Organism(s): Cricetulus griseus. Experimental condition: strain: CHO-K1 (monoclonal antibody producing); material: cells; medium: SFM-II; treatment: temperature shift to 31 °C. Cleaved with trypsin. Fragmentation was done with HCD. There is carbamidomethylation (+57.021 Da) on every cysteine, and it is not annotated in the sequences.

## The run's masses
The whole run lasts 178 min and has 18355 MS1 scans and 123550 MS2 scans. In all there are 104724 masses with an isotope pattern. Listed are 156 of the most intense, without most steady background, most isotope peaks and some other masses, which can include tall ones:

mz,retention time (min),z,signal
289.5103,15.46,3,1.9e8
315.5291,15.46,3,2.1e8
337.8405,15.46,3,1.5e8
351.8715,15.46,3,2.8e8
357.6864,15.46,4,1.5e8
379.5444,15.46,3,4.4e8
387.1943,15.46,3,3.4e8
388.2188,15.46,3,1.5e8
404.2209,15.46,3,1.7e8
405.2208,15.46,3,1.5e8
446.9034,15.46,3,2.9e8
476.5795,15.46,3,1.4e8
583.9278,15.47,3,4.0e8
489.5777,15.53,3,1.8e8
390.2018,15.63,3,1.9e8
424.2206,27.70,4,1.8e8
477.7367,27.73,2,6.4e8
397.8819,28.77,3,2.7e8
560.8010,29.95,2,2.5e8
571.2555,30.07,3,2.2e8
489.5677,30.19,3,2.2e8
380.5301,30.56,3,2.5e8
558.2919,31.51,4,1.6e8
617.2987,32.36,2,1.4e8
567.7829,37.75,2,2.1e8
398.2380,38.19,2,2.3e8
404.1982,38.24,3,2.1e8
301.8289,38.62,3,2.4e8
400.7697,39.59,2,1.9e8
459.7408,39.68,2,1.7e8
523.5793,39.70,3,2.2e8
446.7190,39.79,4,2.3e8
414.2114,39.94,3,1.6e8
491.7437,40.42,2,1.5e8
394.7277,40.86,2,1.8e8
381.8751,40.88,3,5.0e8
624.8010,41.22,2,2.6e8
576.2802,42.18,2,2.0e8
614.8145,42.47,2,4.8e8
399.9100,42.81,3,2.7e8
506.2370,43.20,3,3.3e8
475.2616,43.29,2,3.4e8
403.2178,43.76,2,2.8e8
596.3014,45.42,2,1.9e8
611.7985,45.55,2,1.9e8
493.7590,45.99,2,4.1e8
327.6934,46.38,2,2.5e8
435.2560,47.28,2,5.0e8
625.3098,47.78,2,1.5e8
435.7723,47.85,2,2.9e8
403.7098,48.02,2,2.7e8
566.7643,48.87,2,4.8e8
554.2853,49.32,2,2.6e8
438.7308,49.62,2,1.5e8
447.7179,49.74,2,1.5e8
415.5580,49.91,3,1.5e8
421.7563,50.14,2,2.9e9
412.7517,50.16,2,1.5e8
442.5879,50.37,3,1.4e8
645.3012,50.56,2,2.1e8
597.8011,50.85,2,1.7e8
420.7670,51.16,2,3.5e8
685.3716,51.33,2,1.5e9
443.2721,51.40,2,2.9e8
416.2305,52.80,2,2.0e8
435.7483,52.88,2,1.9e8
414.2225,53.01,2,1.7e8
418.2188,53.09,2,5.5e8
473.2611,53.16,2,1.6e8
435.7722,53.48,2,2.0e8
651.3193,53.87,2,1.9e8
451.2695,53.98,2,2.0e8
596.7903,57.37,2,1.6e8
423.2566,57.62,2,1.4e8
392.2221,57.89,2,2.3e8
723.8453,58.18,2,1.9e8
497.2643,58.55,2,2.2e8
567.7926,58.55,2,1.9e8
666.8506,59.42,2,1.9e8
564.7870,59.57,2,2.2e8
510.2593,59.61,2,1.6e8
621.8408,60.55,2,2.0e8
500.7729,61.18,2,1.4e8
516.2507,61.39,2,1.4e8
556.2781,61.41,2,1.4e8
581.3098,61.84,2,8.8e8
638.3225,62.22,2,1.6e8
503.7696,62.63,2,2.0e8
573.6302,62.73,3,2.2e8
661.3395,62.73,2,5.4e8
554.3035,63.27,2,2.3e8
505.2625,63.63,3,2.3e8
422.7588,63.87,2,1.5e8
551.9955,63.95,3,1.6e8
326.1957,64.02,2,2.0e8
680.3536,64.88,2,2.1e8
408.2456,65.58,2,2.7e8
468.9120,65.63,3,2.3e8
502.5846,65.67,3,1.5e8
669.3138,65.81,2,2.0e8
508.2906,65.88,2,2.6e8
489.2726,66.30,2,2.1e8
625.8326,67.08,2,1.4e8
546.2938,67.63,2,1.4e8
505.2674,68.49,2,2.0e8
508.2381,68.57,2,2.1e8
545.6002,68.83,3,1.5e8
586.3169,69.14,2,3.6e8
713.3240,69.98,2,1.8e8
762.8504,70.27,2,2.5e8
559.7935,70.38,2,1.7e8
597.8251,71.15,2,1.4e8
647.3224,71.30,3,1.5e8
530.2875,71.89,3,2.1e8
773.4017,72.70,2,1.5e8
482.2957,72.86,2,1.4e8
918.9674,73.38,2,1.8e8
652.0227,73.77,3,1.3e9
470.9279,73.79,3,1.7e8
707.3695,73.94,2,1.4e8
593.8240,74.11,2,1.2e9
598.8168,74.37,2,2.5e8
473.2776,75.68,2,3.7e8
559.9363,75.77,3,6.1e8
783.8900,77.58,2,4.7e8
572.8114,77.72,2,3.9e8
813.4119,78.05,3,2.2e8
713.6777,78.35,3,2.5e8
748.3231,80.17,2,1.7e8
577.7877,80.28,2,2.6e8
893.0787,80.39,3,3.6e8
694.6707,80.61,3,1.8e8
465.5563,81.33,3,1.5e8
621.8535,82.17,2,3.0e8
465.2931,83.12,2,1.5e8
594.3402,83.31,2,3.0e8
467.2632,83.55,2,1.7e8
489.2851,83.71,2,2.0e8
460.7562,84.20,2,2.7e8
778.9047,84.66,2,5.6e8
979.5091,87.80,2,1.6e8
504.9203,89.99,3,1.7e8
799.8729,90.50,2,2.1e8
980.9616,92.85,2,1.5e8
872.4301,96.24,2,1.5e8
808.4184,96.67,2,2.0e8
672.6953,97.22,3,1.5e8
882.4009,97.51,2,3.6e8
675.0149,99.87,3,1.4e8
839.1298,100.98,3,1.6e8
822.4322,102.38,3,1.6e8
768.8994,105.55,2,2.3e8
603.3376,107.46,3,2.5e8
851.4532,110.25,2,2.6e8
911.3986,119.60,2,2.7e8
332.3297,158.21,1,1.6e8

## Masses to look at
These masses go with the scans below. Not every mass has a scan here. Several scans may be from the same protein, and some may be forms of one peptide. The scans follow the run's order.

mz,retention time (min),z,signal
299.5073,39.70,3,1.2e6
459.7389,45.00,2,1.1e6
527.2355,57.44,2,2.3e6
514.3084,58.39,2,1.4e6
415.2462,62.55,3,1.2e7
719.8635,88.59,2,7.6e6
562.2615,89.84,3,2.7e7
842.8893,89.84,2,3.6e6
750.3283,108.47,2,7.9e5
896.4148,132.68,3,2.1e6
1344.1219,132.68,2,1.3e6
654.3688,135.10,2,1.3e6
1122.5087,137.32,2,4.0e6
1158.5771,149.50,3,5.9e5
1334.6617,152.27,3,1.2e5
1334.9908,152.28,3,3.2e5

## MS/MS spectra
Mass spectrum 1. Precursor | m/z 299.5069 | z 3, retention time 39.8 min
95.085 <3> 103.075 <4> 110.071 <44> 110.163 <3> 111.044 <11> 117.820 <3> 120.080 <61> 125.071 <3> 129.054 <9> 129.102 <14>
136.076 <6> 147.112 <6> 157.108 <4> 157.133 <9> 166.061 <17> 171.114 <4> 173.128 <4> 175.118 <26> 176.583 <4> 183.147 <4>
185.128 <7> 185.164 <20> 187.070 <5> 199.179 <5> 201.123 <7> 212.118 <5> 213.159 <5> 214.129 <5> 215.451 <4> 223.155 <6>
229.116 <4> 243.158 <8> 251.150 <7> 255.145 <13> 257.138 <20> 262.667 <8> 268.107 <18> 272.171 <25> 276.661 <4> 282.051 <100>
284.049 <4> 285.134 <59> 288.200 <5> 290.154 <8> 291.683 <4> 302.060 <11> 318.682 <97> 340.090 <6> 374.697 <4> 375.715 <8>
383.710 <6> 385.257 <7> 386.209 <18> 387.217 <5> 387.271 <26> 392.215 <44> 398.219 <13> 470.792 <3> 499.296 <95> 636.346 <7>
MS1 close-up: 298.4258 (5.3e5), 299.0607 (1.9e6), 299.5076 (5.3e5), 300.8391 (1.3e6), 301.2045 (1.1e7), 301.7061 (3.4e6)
Ranking: {"IFHINPR": 0.99}
From: DNA-directed RNA polymerase II subunit RPB1 (POLR2A, P11414)
Matched peaks: 110.071: imm H; 120.080: imm F; 157.108: y(1)-H2O; 175.118: y(1); 223.155: int(HI-CO); 251.150: int(HI); 255.145: y(2)-NH3; 257.138: int(FH-CO); 272.171: y(2); 285.134: int(FH); 318.682: y(5) 2+; 386.209: y(3); 392.215: y(6) 2+; 398.219: b(3); 499.296: y(4); 636.346: y(5)

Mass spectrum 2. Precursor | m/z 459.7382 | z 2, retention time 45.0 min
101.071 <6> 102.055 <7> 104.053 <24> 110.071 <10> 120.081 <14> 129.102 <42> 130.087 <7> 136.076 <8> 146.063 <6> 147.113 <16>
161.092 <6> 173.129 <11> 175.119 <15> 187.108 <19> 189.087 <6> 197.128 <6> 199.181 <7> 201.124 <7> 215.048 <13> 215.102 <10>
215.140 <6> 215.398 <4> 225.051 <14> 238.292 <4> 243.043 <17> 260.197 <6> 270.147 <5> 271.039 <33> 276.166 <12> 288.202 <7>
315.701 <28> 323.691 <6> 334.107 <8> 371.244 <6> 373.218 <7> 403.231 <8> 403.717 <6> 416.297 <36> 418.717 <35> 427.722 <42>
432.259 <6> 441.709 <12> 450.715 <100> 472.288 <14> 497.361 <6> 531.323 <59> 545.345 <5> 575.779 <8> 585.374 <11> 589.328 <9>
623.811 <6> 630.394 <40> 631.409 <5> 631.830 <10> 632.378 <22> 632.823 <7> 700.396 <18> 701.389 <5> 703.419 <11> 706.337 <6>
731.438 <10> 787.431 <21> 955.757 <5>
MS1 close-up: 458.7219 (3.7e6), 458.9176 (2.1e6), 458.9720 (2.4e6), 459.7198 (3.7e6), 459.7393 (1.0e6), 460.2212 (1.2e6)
Ranking: {"MSDLTPVR": 0.90}
From: Nitric oxide synthase-interacting protein (Nosip, G3ILN4)
Matched peaks: 104.053: imm M; 175.119: y(1); 334.107: b(3); 371.244: y(3); 472.288: y(4); 585.374: y(5); 700.396: y(6); 787.431: y(7)

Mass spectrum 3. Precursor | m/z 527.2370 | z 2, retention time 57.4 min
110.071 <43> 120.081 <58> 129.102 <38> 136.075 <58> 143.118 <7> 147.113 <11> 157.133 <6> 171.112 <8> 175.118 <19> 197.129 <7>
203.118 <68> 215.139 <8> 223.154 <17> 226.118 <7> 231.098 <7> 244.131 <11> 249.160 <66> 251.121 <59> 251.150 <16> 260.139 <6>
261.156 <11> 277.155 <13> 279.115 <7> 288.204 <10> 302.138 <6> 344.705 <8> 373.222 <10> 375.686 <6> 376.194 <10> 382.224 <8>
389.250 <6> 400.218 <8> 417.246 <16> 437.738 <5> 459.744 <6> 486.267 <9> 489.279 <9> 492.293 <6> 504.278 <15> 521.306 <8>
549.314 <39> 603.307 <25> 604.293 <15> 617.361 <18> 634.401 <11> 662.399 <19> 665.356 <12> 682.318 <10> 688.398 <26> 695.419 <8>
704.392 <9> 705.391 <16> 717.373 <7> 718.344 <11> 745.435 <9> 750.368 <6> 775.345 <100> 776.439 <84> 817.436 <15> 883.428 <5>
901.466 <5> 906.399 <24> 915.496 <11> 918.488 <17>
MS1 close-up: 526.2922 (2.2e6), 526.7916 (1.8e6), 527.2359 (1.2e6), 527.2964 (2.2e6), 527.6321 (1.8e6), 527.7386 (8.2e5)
Ranking: {"FMGDADLER": 0.99}
From: Catenin delta-1 isoform X9 (Ctnnd1, A0A9J7JUF5)
Matched peaks: 120.081: imm F; 175.118: y(1); 251.121: a(2); 279.115: b(2); 400.218: y(3)-NH3; 417.246: y(3); 603.307: y(5); 718.344: y(6); 775.345: y(7); 906.399: y(8)
Probable second peptide in the scan: HLAGLGLTEAIDKNK (3+), giving 147.113: y(1); 251.150: b(2); 261.156: y(2); 389.250: y(3); 492.293: b(5); 504.278: y(4); 549.314: b(6); 617.361: y(5); 662.399: b(7); 688.398: y(6); 817.436: y(7); 918.488: y(8)

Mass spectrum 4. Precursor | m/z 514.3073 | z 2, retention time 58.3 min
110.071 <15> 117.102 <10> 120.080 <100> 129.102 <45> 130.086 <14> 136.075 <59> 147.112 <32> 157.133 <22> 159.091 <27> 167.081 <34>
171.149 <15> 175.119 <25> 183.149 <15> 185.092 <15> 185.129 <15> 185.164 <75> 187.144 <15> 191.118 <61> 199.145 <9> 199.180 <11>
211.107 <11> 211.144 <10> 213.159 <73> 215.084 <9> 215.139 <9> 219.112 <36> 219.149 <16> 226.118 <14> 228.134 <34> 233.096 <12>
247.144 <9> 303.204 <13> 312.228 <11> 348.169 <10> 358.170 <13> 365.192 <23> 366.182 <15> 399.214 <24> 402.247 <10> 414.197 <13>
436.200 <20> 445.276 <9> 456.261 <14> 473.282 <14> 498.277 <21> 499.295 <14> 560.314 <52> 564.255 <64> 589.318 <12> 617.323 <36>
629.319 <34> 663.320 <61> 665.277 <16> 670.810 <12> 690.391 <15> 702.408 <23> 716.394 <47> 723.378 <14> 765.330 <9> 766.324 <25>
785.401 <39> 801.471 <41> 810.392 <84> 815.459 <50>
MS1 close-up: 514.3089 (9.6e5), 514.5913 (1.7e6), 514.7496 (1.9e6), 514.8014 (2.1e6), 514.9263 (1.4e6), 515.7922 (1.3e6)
Ranking: {"VLVVGDAAVGK": 0.99}
From: Solute carrier family 41 member (I79_007596, G3HAY3)
Matched peaks: 129.102: y(1)-H2O; 130.086: y(1)-NH3; 147.112: y(1); 185.164: a(2); 213.159: b(2); 228.134: int(AVG); 303.204: y(3); 312.228: b(3); 445.276: y(5); 456.261: y(10)-NH3 2+; 617.323: y(7); 716.394: y(8); 815.459: y(9)

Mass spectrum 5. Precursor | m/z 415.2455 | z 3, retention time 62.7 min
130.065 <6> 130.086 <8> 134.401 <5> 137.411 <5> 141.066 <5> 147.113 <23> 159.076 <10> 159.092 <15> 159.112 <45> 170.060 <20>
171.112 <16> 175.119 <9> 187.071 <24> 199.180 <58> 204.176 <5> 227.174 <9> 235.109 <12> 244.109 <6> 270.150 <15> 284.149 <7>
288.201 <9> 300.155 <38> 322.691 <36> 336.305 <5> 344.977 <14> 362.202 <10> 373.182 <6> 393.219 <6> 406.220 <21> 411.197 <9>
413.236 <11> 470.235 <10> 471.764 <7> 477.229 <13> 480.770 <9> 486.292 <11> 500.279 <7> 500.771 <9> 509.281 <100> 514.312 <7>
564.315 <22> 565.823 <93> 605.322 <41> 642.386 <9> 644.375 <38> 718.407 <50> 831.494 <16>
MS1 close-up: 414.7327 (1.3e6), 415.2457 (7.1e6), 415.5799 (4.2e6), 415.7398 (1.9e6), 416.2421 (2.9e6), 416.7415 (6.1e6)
Ranking: {"LLGELLKDNTK": 0.99}
From: Transaldolase (TALDO1, Q8VI73)
Matched peaks: 130.086: y(1)-NH3; 147.113: y(1); 159.076: int(GE-CO); 171.112: int(LG); 187.071: int(GE); 199.180: a(2); 227.174: b(2); 300.155: int(LGE); 362.202: y(3); 413.236: b(4); 471.764: y(8)-H2O 2+; 477.229: y(4); 480.770: y(8) 2+; 500.279: y(9)-H2O 2+; 500.771: y(9)-NH3 2+; 509.281: y(9) 2+; 565.823: y(10) 2+; 605.322: y(5); 718.407: y(6); 831.494: y(7)

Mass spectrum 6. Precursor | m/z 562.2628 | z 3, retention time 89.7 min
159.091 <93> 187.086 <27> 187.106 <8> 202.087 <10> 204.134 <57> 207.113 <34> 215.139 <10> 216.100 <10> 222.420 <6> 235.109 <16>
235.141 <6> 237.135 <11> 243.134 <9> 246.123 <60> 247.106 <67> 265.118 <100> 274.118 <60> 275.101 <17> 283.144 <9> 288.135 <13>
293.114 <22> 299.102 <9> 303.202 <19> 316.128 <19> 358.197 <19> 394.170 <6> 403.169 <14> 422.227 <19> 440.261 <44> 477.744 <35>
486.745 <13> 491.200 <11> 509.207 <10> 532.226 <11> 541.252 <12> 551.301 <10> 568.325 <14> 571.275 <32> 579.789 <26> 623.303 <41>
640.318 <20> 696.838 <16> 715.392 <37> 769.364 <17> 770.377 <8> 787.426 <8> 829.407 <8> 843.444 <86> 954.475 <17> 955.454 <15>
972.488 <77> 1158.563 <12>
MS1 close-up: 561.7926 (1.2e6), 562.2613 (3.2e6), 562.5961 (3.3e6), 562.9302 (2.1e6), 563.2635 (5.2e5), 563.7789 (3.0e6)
Ranking: {"EYFSWEGAFQHVGK": 0.99}
From: Elongation factor 1-gamma (Eef1g, A0A9J7JHW4)
Matched peaks: 159.091: imm W; 187.106: y(2)-NH3; 204.134: y(2); 207.113: int(FS-CO); 235.109: int(FS); 237.135: int(HV); 246.123: int(SW-CO); 265.118: a(2); 274.118: int(SW); 275.101: b(2)-H2O; 288.135: int(WE-CO); 293.114: b(2); 303.202: y(3); 316.128: int(WE); 358.197: y(6) 2+; 422.227: y(8) 2+; 440.261: y(4); 477.744: y(9)-H2O 2+; 486.745: y(9) 2+; 509.207: b(4)-H2O; 568.325: y(5); 571.275: y(10)-NH3 2+; 579.789: y(10) 2+; 623.303: y(11) 2+; 696.838: y(12) 2+; 715.392: y(6); 769.364: y(13)-H2O 2+; 843.444: y(8); 954.475: y(9)-H2O; 955.454: y(9)-NH3; 972.488: y(9); 1158.563: y(10)

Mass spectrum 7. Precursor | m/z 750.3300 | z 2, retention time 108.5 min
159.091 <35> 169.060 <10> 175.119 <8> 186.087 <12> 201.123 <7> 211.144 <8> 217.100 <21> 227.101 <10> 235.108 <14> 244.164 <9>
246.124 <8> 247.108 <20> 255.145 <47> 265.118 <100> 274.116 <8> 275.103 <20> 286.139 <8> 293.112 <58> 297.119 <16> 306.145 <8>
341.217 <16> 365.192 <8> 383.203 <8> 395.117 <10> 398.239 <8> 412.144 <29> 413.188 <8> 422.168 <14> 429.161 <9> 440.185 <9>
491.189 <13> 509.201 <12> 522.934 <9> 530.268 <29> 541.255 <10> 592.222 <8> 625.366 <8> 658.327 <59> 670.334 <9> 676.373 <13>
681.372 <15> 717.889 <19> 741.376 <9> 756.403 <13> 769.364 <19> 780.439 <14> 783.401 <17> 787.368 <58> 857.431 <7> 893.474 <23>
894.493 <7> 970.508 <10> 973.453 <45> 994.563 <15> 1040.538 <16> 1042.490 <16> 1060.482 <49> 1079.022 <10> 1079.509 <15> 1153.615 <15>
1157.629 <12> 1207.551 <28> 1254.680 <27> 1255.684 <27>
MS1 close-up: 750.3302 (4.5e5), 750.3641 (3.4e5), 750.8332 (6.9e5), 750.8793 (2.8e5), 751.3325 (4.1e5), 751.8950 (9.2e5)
Compared with scan 6, this peptide measures about 185.12 Da lighter. Shared peaks include scan 6's b(2). Shifted by that mass: scan 6's y(4) to 255.145 (y(2) here), y(5) to 383.203 (y(3) here), y(6) to 530.268 (y(4) here), y(8) to 658.327 (y(6) here), y(9) to 787.368 (y(7) here).
Ranking: {"EYFSWEGAFQHV": 0.99}
From: Elongation factor 1-gamma (Eef1g, A0A9J7JHW4)
Matched peaks: 159.091: imm W; 235.108: int(FS); 246.124: int(SW-CO); 255.145: y(2); 265.118: a(2); 274.116: int(SW); 275.103: b(2)-H2O; 293.112: b(2); 365.192: y(3)-H2O; 383.203: y(3); 422.168: b(3)-H2O; 440.185: b(3); 509.201: b(4)-H2O; 530.268: y(4); 658.327: y(6); 769.364: y(7)-H2O; 787.368: y(7); 973.453: y(8); 1060.482: y(9); 1207.551: y(10)

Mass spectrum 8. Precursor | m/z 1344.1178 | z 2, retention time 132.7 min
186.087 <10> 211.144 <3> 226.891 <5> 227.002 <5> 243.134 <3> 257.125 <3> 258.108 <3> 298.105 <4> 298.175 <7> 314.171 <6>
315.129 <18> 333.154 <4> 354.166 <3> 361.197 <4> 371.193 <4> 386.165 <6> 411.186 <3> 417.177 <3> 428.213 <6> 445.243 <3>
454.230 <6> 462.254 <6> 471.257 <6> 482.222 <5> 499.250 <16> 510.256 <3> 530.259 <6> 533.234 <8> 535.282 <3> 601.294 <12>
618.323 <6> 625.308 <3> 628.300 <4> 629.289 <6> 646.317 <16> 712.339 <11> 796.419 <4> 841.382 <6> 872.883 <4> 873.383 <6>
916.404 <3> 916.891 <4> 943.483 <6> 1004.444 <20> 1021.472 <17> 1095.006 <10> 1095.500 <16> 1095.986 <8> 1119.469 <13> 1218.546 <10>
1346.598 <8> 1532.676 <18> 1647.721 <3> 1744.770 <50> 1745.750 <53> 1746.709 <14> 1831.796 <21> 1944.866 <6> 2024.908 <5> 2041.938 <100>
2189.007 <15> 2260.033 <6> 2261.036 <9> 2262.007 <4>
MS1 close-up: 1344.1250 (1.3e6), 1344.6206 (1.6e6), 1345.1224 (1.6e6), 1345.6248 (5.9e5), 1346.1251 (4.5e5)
Ranking: {"GQELAFPLSPDWQVDYESYTWR": 0.99}
From: Elongation factor 1-gamma (Eef1g, A0A9J7JHW4)
Matched peaks: 186.087: b(2); 211.144: int(PL); 243.134: int(EL); 258.108: int(QE); 298.105: b(3)-NH3; 298.175: int(PLS); 314.171: int(ELA); 315.129: b(3); 361.197: y(2); 371.193: int(QEL); 411.186: b(4)-NH3; 428.213: b(4); 445.243: int(FPLS); 471.257: a(5); 482.222: b(5)-NH3; 499.250: b(5); 510.256: int(PLSPD); 618.323: a(6); 625.308: y(4); 628.300: b(6)-H2O; 629.289: b(6)-NH3; 646.317: b(6); 712.339: y(5); 841.382: y(6); 872.883: y(13) 2+; 873.383: y(13) 2+ 13C; 916.404: y(14) 2+; 943.483: b(9); 1004.444: y(7); 1021.472: y(16) 2+; 1095.006: y(17) 2+; 1095.500: y(17) 2+ 13C; 1119.469: y(8); 1218.546: y(9); 1346.598: y(10); 1532.676: y(11); 1647.721: y(12); 1744.770: y(13); 1831.796: y(14); 1944.866: y(15); 2024.908: y(16)-NH3; 2041.938: y(16); 2189.007: y(17); 2260.033: y(18); 2261.036: y(18) 13C

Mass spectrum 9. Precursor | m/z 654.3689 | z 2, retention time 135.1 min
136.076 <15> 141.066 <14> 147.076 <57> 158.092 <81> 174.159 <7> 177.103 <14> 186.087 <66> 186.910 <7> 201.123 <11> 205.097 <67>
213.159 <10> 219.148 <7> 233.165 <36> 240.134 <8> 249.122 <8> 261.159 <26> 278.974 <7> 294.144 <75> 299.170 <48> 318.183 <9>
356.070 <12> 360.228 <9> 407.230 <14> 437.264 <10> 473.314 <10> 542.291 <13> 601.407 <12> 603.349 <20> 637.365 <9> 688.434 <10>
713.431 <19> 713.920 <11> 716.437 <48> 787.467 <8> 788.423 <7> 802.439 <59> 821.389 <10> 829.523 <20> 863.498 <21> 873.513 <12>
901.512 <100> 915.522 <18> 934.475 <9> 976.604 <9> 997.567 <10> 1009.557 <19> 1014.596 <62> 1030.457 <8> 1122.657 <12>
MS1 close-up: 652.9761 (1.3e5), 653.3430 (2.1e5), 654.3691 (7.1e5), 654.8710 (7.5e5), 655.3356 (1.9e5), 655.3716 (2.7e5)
Ranking: {"NAIDKLFVLFGA": 0.99}
From: Transaldolase (TALDO1, Q8VI73)
Matched peaks: 147.076: y(2); 158.092: a(2); 177.103: int(FG-CO); 186.087: b(2); 205.097: int(FG); 213.159: int(VL); 233.165: int(LF-CO); 261.159: int(LF); 294.144: y(3); 299.170: b(3); 318.183: int(LFG); 360.228: int(LFV); 407.230: y(4); 473.314: int(LFVL); 542.291: b(5); 637.365: b(6)-H2O; 802.439: b(7); 873.513: a(8); 901.512: b(8); 997.567: b(9)-NH3; 1014.596: b(9); 1122.657: y(10)

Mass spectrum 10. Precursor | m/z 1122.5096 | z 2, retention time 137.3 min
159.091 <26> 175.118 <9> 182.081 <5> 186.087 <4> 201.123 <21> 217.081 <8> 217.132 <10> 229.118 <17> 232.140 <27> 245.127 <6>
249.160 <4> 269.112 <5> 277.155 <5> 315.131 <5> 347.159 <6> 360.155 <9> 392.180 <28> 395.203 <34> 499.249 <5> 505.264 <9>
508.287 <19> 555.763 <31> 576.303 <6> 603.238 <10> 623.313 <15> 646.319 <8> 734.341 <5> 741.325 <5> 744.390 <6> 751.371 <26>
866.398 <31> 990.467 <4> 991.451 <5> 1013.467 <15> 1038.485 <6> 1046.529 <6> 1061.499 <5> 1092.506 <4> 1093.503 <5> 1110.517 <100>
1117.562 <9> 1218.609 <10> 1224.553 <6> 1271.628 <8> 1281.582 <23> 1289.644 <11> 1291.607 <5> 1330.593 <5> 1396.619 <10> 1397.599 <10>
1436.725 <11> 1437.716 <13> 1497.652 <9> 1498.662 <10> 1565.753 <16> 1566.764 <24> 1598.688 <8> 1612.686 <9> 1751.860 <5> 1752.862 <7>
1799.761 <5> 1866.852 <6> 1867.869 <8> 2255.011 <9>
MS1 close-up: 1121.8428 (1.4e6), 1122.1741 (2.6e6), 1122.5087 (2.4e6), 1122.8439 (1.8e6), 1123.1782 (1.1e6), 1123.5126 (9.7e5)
Against scan 8, the neutral mass is about 443.22 Da lighter. The peaks in common include that scan's b(2), b(3), b(5) and b(6). Shifted by that mass: scan 8's y(16) to 1598.688 (y(13) here).
Ranking: {"GQELAFPLSPDWQVDYESY": 0.80}
From: Elongation factor 1-gamma (Eef1g, A0A9J7JHW4), if the peptide is right
Matched peaks: 159.091: imm W; 182.081: y(1); 186.087: b(2); 269.112: y(2); 315.131: b(3); 499.249: b(5); 646.319: b(6); 1598.688: y(13); 1799.761: y(15)-NH3

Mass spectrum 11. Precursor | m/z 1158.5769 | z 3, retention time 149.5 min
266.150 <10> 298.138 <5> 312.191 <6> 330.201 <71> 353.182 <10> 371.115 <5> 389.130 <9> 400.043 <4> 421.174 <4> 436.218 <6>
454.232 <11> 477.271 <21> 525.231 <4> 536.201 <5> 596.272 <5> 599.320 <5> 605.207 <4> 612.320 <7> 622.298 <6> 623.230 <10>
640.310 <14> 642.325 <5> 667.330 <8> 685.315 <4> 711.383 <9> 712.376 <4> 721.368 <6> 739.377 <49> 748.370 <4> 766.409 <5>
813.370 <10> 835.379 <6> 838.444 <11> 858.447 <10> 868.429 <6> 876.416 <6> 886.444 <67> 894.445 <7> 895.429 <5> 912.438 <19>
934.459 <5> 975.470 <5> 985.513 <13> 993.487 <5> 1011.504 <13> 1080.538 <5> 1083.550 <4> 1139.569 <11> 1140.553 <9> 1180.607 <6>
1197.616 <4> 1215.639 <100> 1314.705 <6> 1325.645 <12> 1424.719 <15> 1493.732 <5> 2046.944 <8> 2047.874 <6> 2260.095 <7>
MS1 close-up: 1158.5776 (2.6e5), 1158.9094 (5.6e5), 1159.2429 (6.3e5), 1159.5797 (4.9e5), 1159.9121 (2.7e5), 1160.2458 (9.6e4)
Ranking: {"GSTPEAAAQVVQWVSFADSDIVPPASTWVFPTL": 0.90}
From: Elongation factor 1-gamma (Eef1g, A0A9J7JHW4)
Matched peaks: 266.150: int(PPA); 298.138: int(PEA); 312.191: y(3)-H2O; 330.201: y(3); 353.182: int(PPAS); 389.130: int(ADSD); 421.174: int(SFAD); 454.232: int(PPAST); 477.271: y(4); 525.231: b(6)-H2O; 596.272: b(7)-H2O; 640.310: int(PPASTW); 642.325: int(PASTWV); 685.315: b(8); 813.370: b(9); 912.438: b(10); 993.487: b(11)-H2O; 1011.504: b(11); 1139.569: b(12); 1197.616: y(11)-H2O; 1215.639: y(11); 1314.705: y(12); 1325.645: b(13); 1424.719: b(14); 1493.732: b(15)-H2O; 2046.944: b(20)

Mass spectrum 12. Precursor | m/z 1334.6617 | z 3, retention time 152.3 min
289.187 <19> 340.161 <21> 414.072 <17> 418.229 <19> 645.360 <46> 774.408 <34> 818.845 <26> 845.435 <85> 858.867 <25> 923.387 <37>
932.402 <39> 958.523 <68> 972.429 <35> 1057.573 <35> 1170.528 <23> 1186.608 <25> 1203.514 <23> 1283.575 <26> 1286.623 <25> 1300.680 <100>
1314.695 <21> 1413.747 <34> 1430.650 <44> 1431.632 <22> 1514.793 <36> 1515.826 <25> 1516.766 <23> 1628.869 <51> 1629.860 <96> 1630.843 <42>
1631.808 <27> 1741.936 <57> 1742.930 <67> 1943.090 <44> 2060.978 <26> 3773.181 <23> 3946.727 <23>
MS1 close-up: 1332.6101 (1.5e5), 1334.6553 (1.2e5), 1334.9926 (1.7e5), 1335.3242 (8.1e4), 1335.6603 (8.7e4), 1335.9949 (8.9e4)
Ranking: {"NLPGGQQNSSWNFSEDTVVSILNTINEVIAENLEAAK": 0.90}
From: Catenin delta-1 isoform X9 (Ctnnd1, A0A9J7JUF5)
Matched peaks: 289.187: y(3); 340.161: int(PGGQ); 418.229: y(4); 645.360: y(6); 774.408: y(7); 845.435: y(8); 958.523: y(9); 1057.573: y(10); 1186.608: y(11); 1283.575: b(12); 1300.680: y(12); 1413.747: y(13); 1430.650: b(13); 1514.793: y(14); 1628.869: y(15); 1629.860: y(15) 13C; 1741.936: y(16); 1742.930: y(16) 13C

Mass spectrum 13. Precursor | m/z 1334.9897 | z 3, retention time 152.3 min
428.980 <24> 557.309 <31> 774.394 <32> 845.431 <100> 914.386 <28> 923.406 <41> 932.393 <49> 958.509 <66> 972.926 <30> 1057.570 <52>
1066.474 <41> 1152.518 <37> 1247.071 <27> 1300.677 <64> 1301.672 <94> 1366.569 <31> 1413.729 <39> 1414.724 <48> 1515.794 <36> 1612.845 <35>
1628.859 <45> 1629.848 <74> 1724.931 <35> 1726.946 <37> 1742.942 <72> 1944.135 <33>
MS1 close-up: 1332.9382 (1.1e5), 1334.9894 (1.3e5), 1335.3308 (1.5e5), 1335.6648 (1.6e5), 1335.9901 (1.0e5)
Ranking: {"NLPGGQQNSSWNFSEDTVVSILNTIN[Deamidated]EVIAENLEAAK": 0.20, "NLPGGQQNSSWNFSEDTVVSILNTINEVIAENLEAAK at M+1": 0.20, "NLPGGQQN[Deamidated]SSWNFSEDTVVSILNTINEVIAENLEAAK": 0.10, "NLPGGQQNSSWN[Deamidated]FSEDTVVSILNTINEVIAENLEAAK": 0.10}
From: Catenin delta-1 isoform X9 (Ctnnd1, A0A9J7JUF5), if the peptide is right
Matched peaks, taking the likeliest candidate: 774.394: y(7); 845.431: y(8); 958.509: y(9); 1057.570: y(10); 1152.518: b(11)-NH3; 1301.672: y(12); 1414.724: y(13); 1515.794: y(14); 1629.848: y(15); 1724.931: y(16)-H2O; 1742.942: y(16)

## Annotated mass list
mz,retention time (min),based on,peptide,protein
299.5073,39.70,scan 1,IFHINPR,POLR2A
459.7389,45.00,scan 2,MSDLTPVR,Nosip
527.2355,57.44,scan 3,FMGDADLER,Ctnnd1
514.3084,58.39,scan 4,VLVVGDAAVGK,Solute carrier family 41 member (G3HAY3)
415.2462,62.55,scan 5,LLGELLKDNTK,TALDO1
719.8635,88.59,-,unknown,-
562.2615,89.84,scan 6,EYFSWEGAFQHVGK,Eef1g
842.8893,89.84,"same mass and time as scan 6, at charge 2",EYFSWEGAFQHVGK,Eef1g
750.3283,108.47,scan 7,EYFSWEGAFQHV,Eef1g
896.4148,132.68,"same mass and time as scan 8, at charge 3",GQELAFPLSPDWQVDYESYTWR,Eef1g
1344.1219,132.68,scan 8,GQELAFPLSPDWQVDYESYTWR,Eef1g
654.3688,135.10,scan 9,NAIDKLFVLFGA,TALDO1
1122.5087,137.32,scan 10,GQELAFPLSPDWQVDYESY (uncertain),"Eef1g, if the peptide is right"
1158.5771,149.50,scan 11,GSTPEAAAQVVQWVSFADSDIVPPASTWVFPTL,Eef1g
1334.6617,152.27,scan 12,NLPGGQQNSSWNFSEDTVVSILNTINEVIAENLEAAK,Ctnnd1
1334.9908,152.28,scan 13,NLPGGQQNSSWNFSEDTVVSILNTIN[Deamidated]EVIAENLEAAK (only a guess),"Ctnnd1, if the peptide is right"

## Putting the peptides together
- Scans 3 and 12: 2 peptides of Catenin delta-1 isoform X9 (Ctnnd1, A0A9J7JUF5). These scans cover residues 69-77 and 758-794 of its 998 residues. Scan 13 may belong here too.
- Scans 5 and 9: 2 peptides of Transaldolase (TALDO1, Q8VI73). These scans cover residues 82-93 and 259-269 of its 337 residues.
- Scans 6, 7, 8 and 11: 4 peptides of Elongation factor 1-gamma (Eef1g, A0A9J7JHW4). These scans cover residues 86-118, 379-400 and 415-428 of its 437 residues. Scan 10 may belong here too.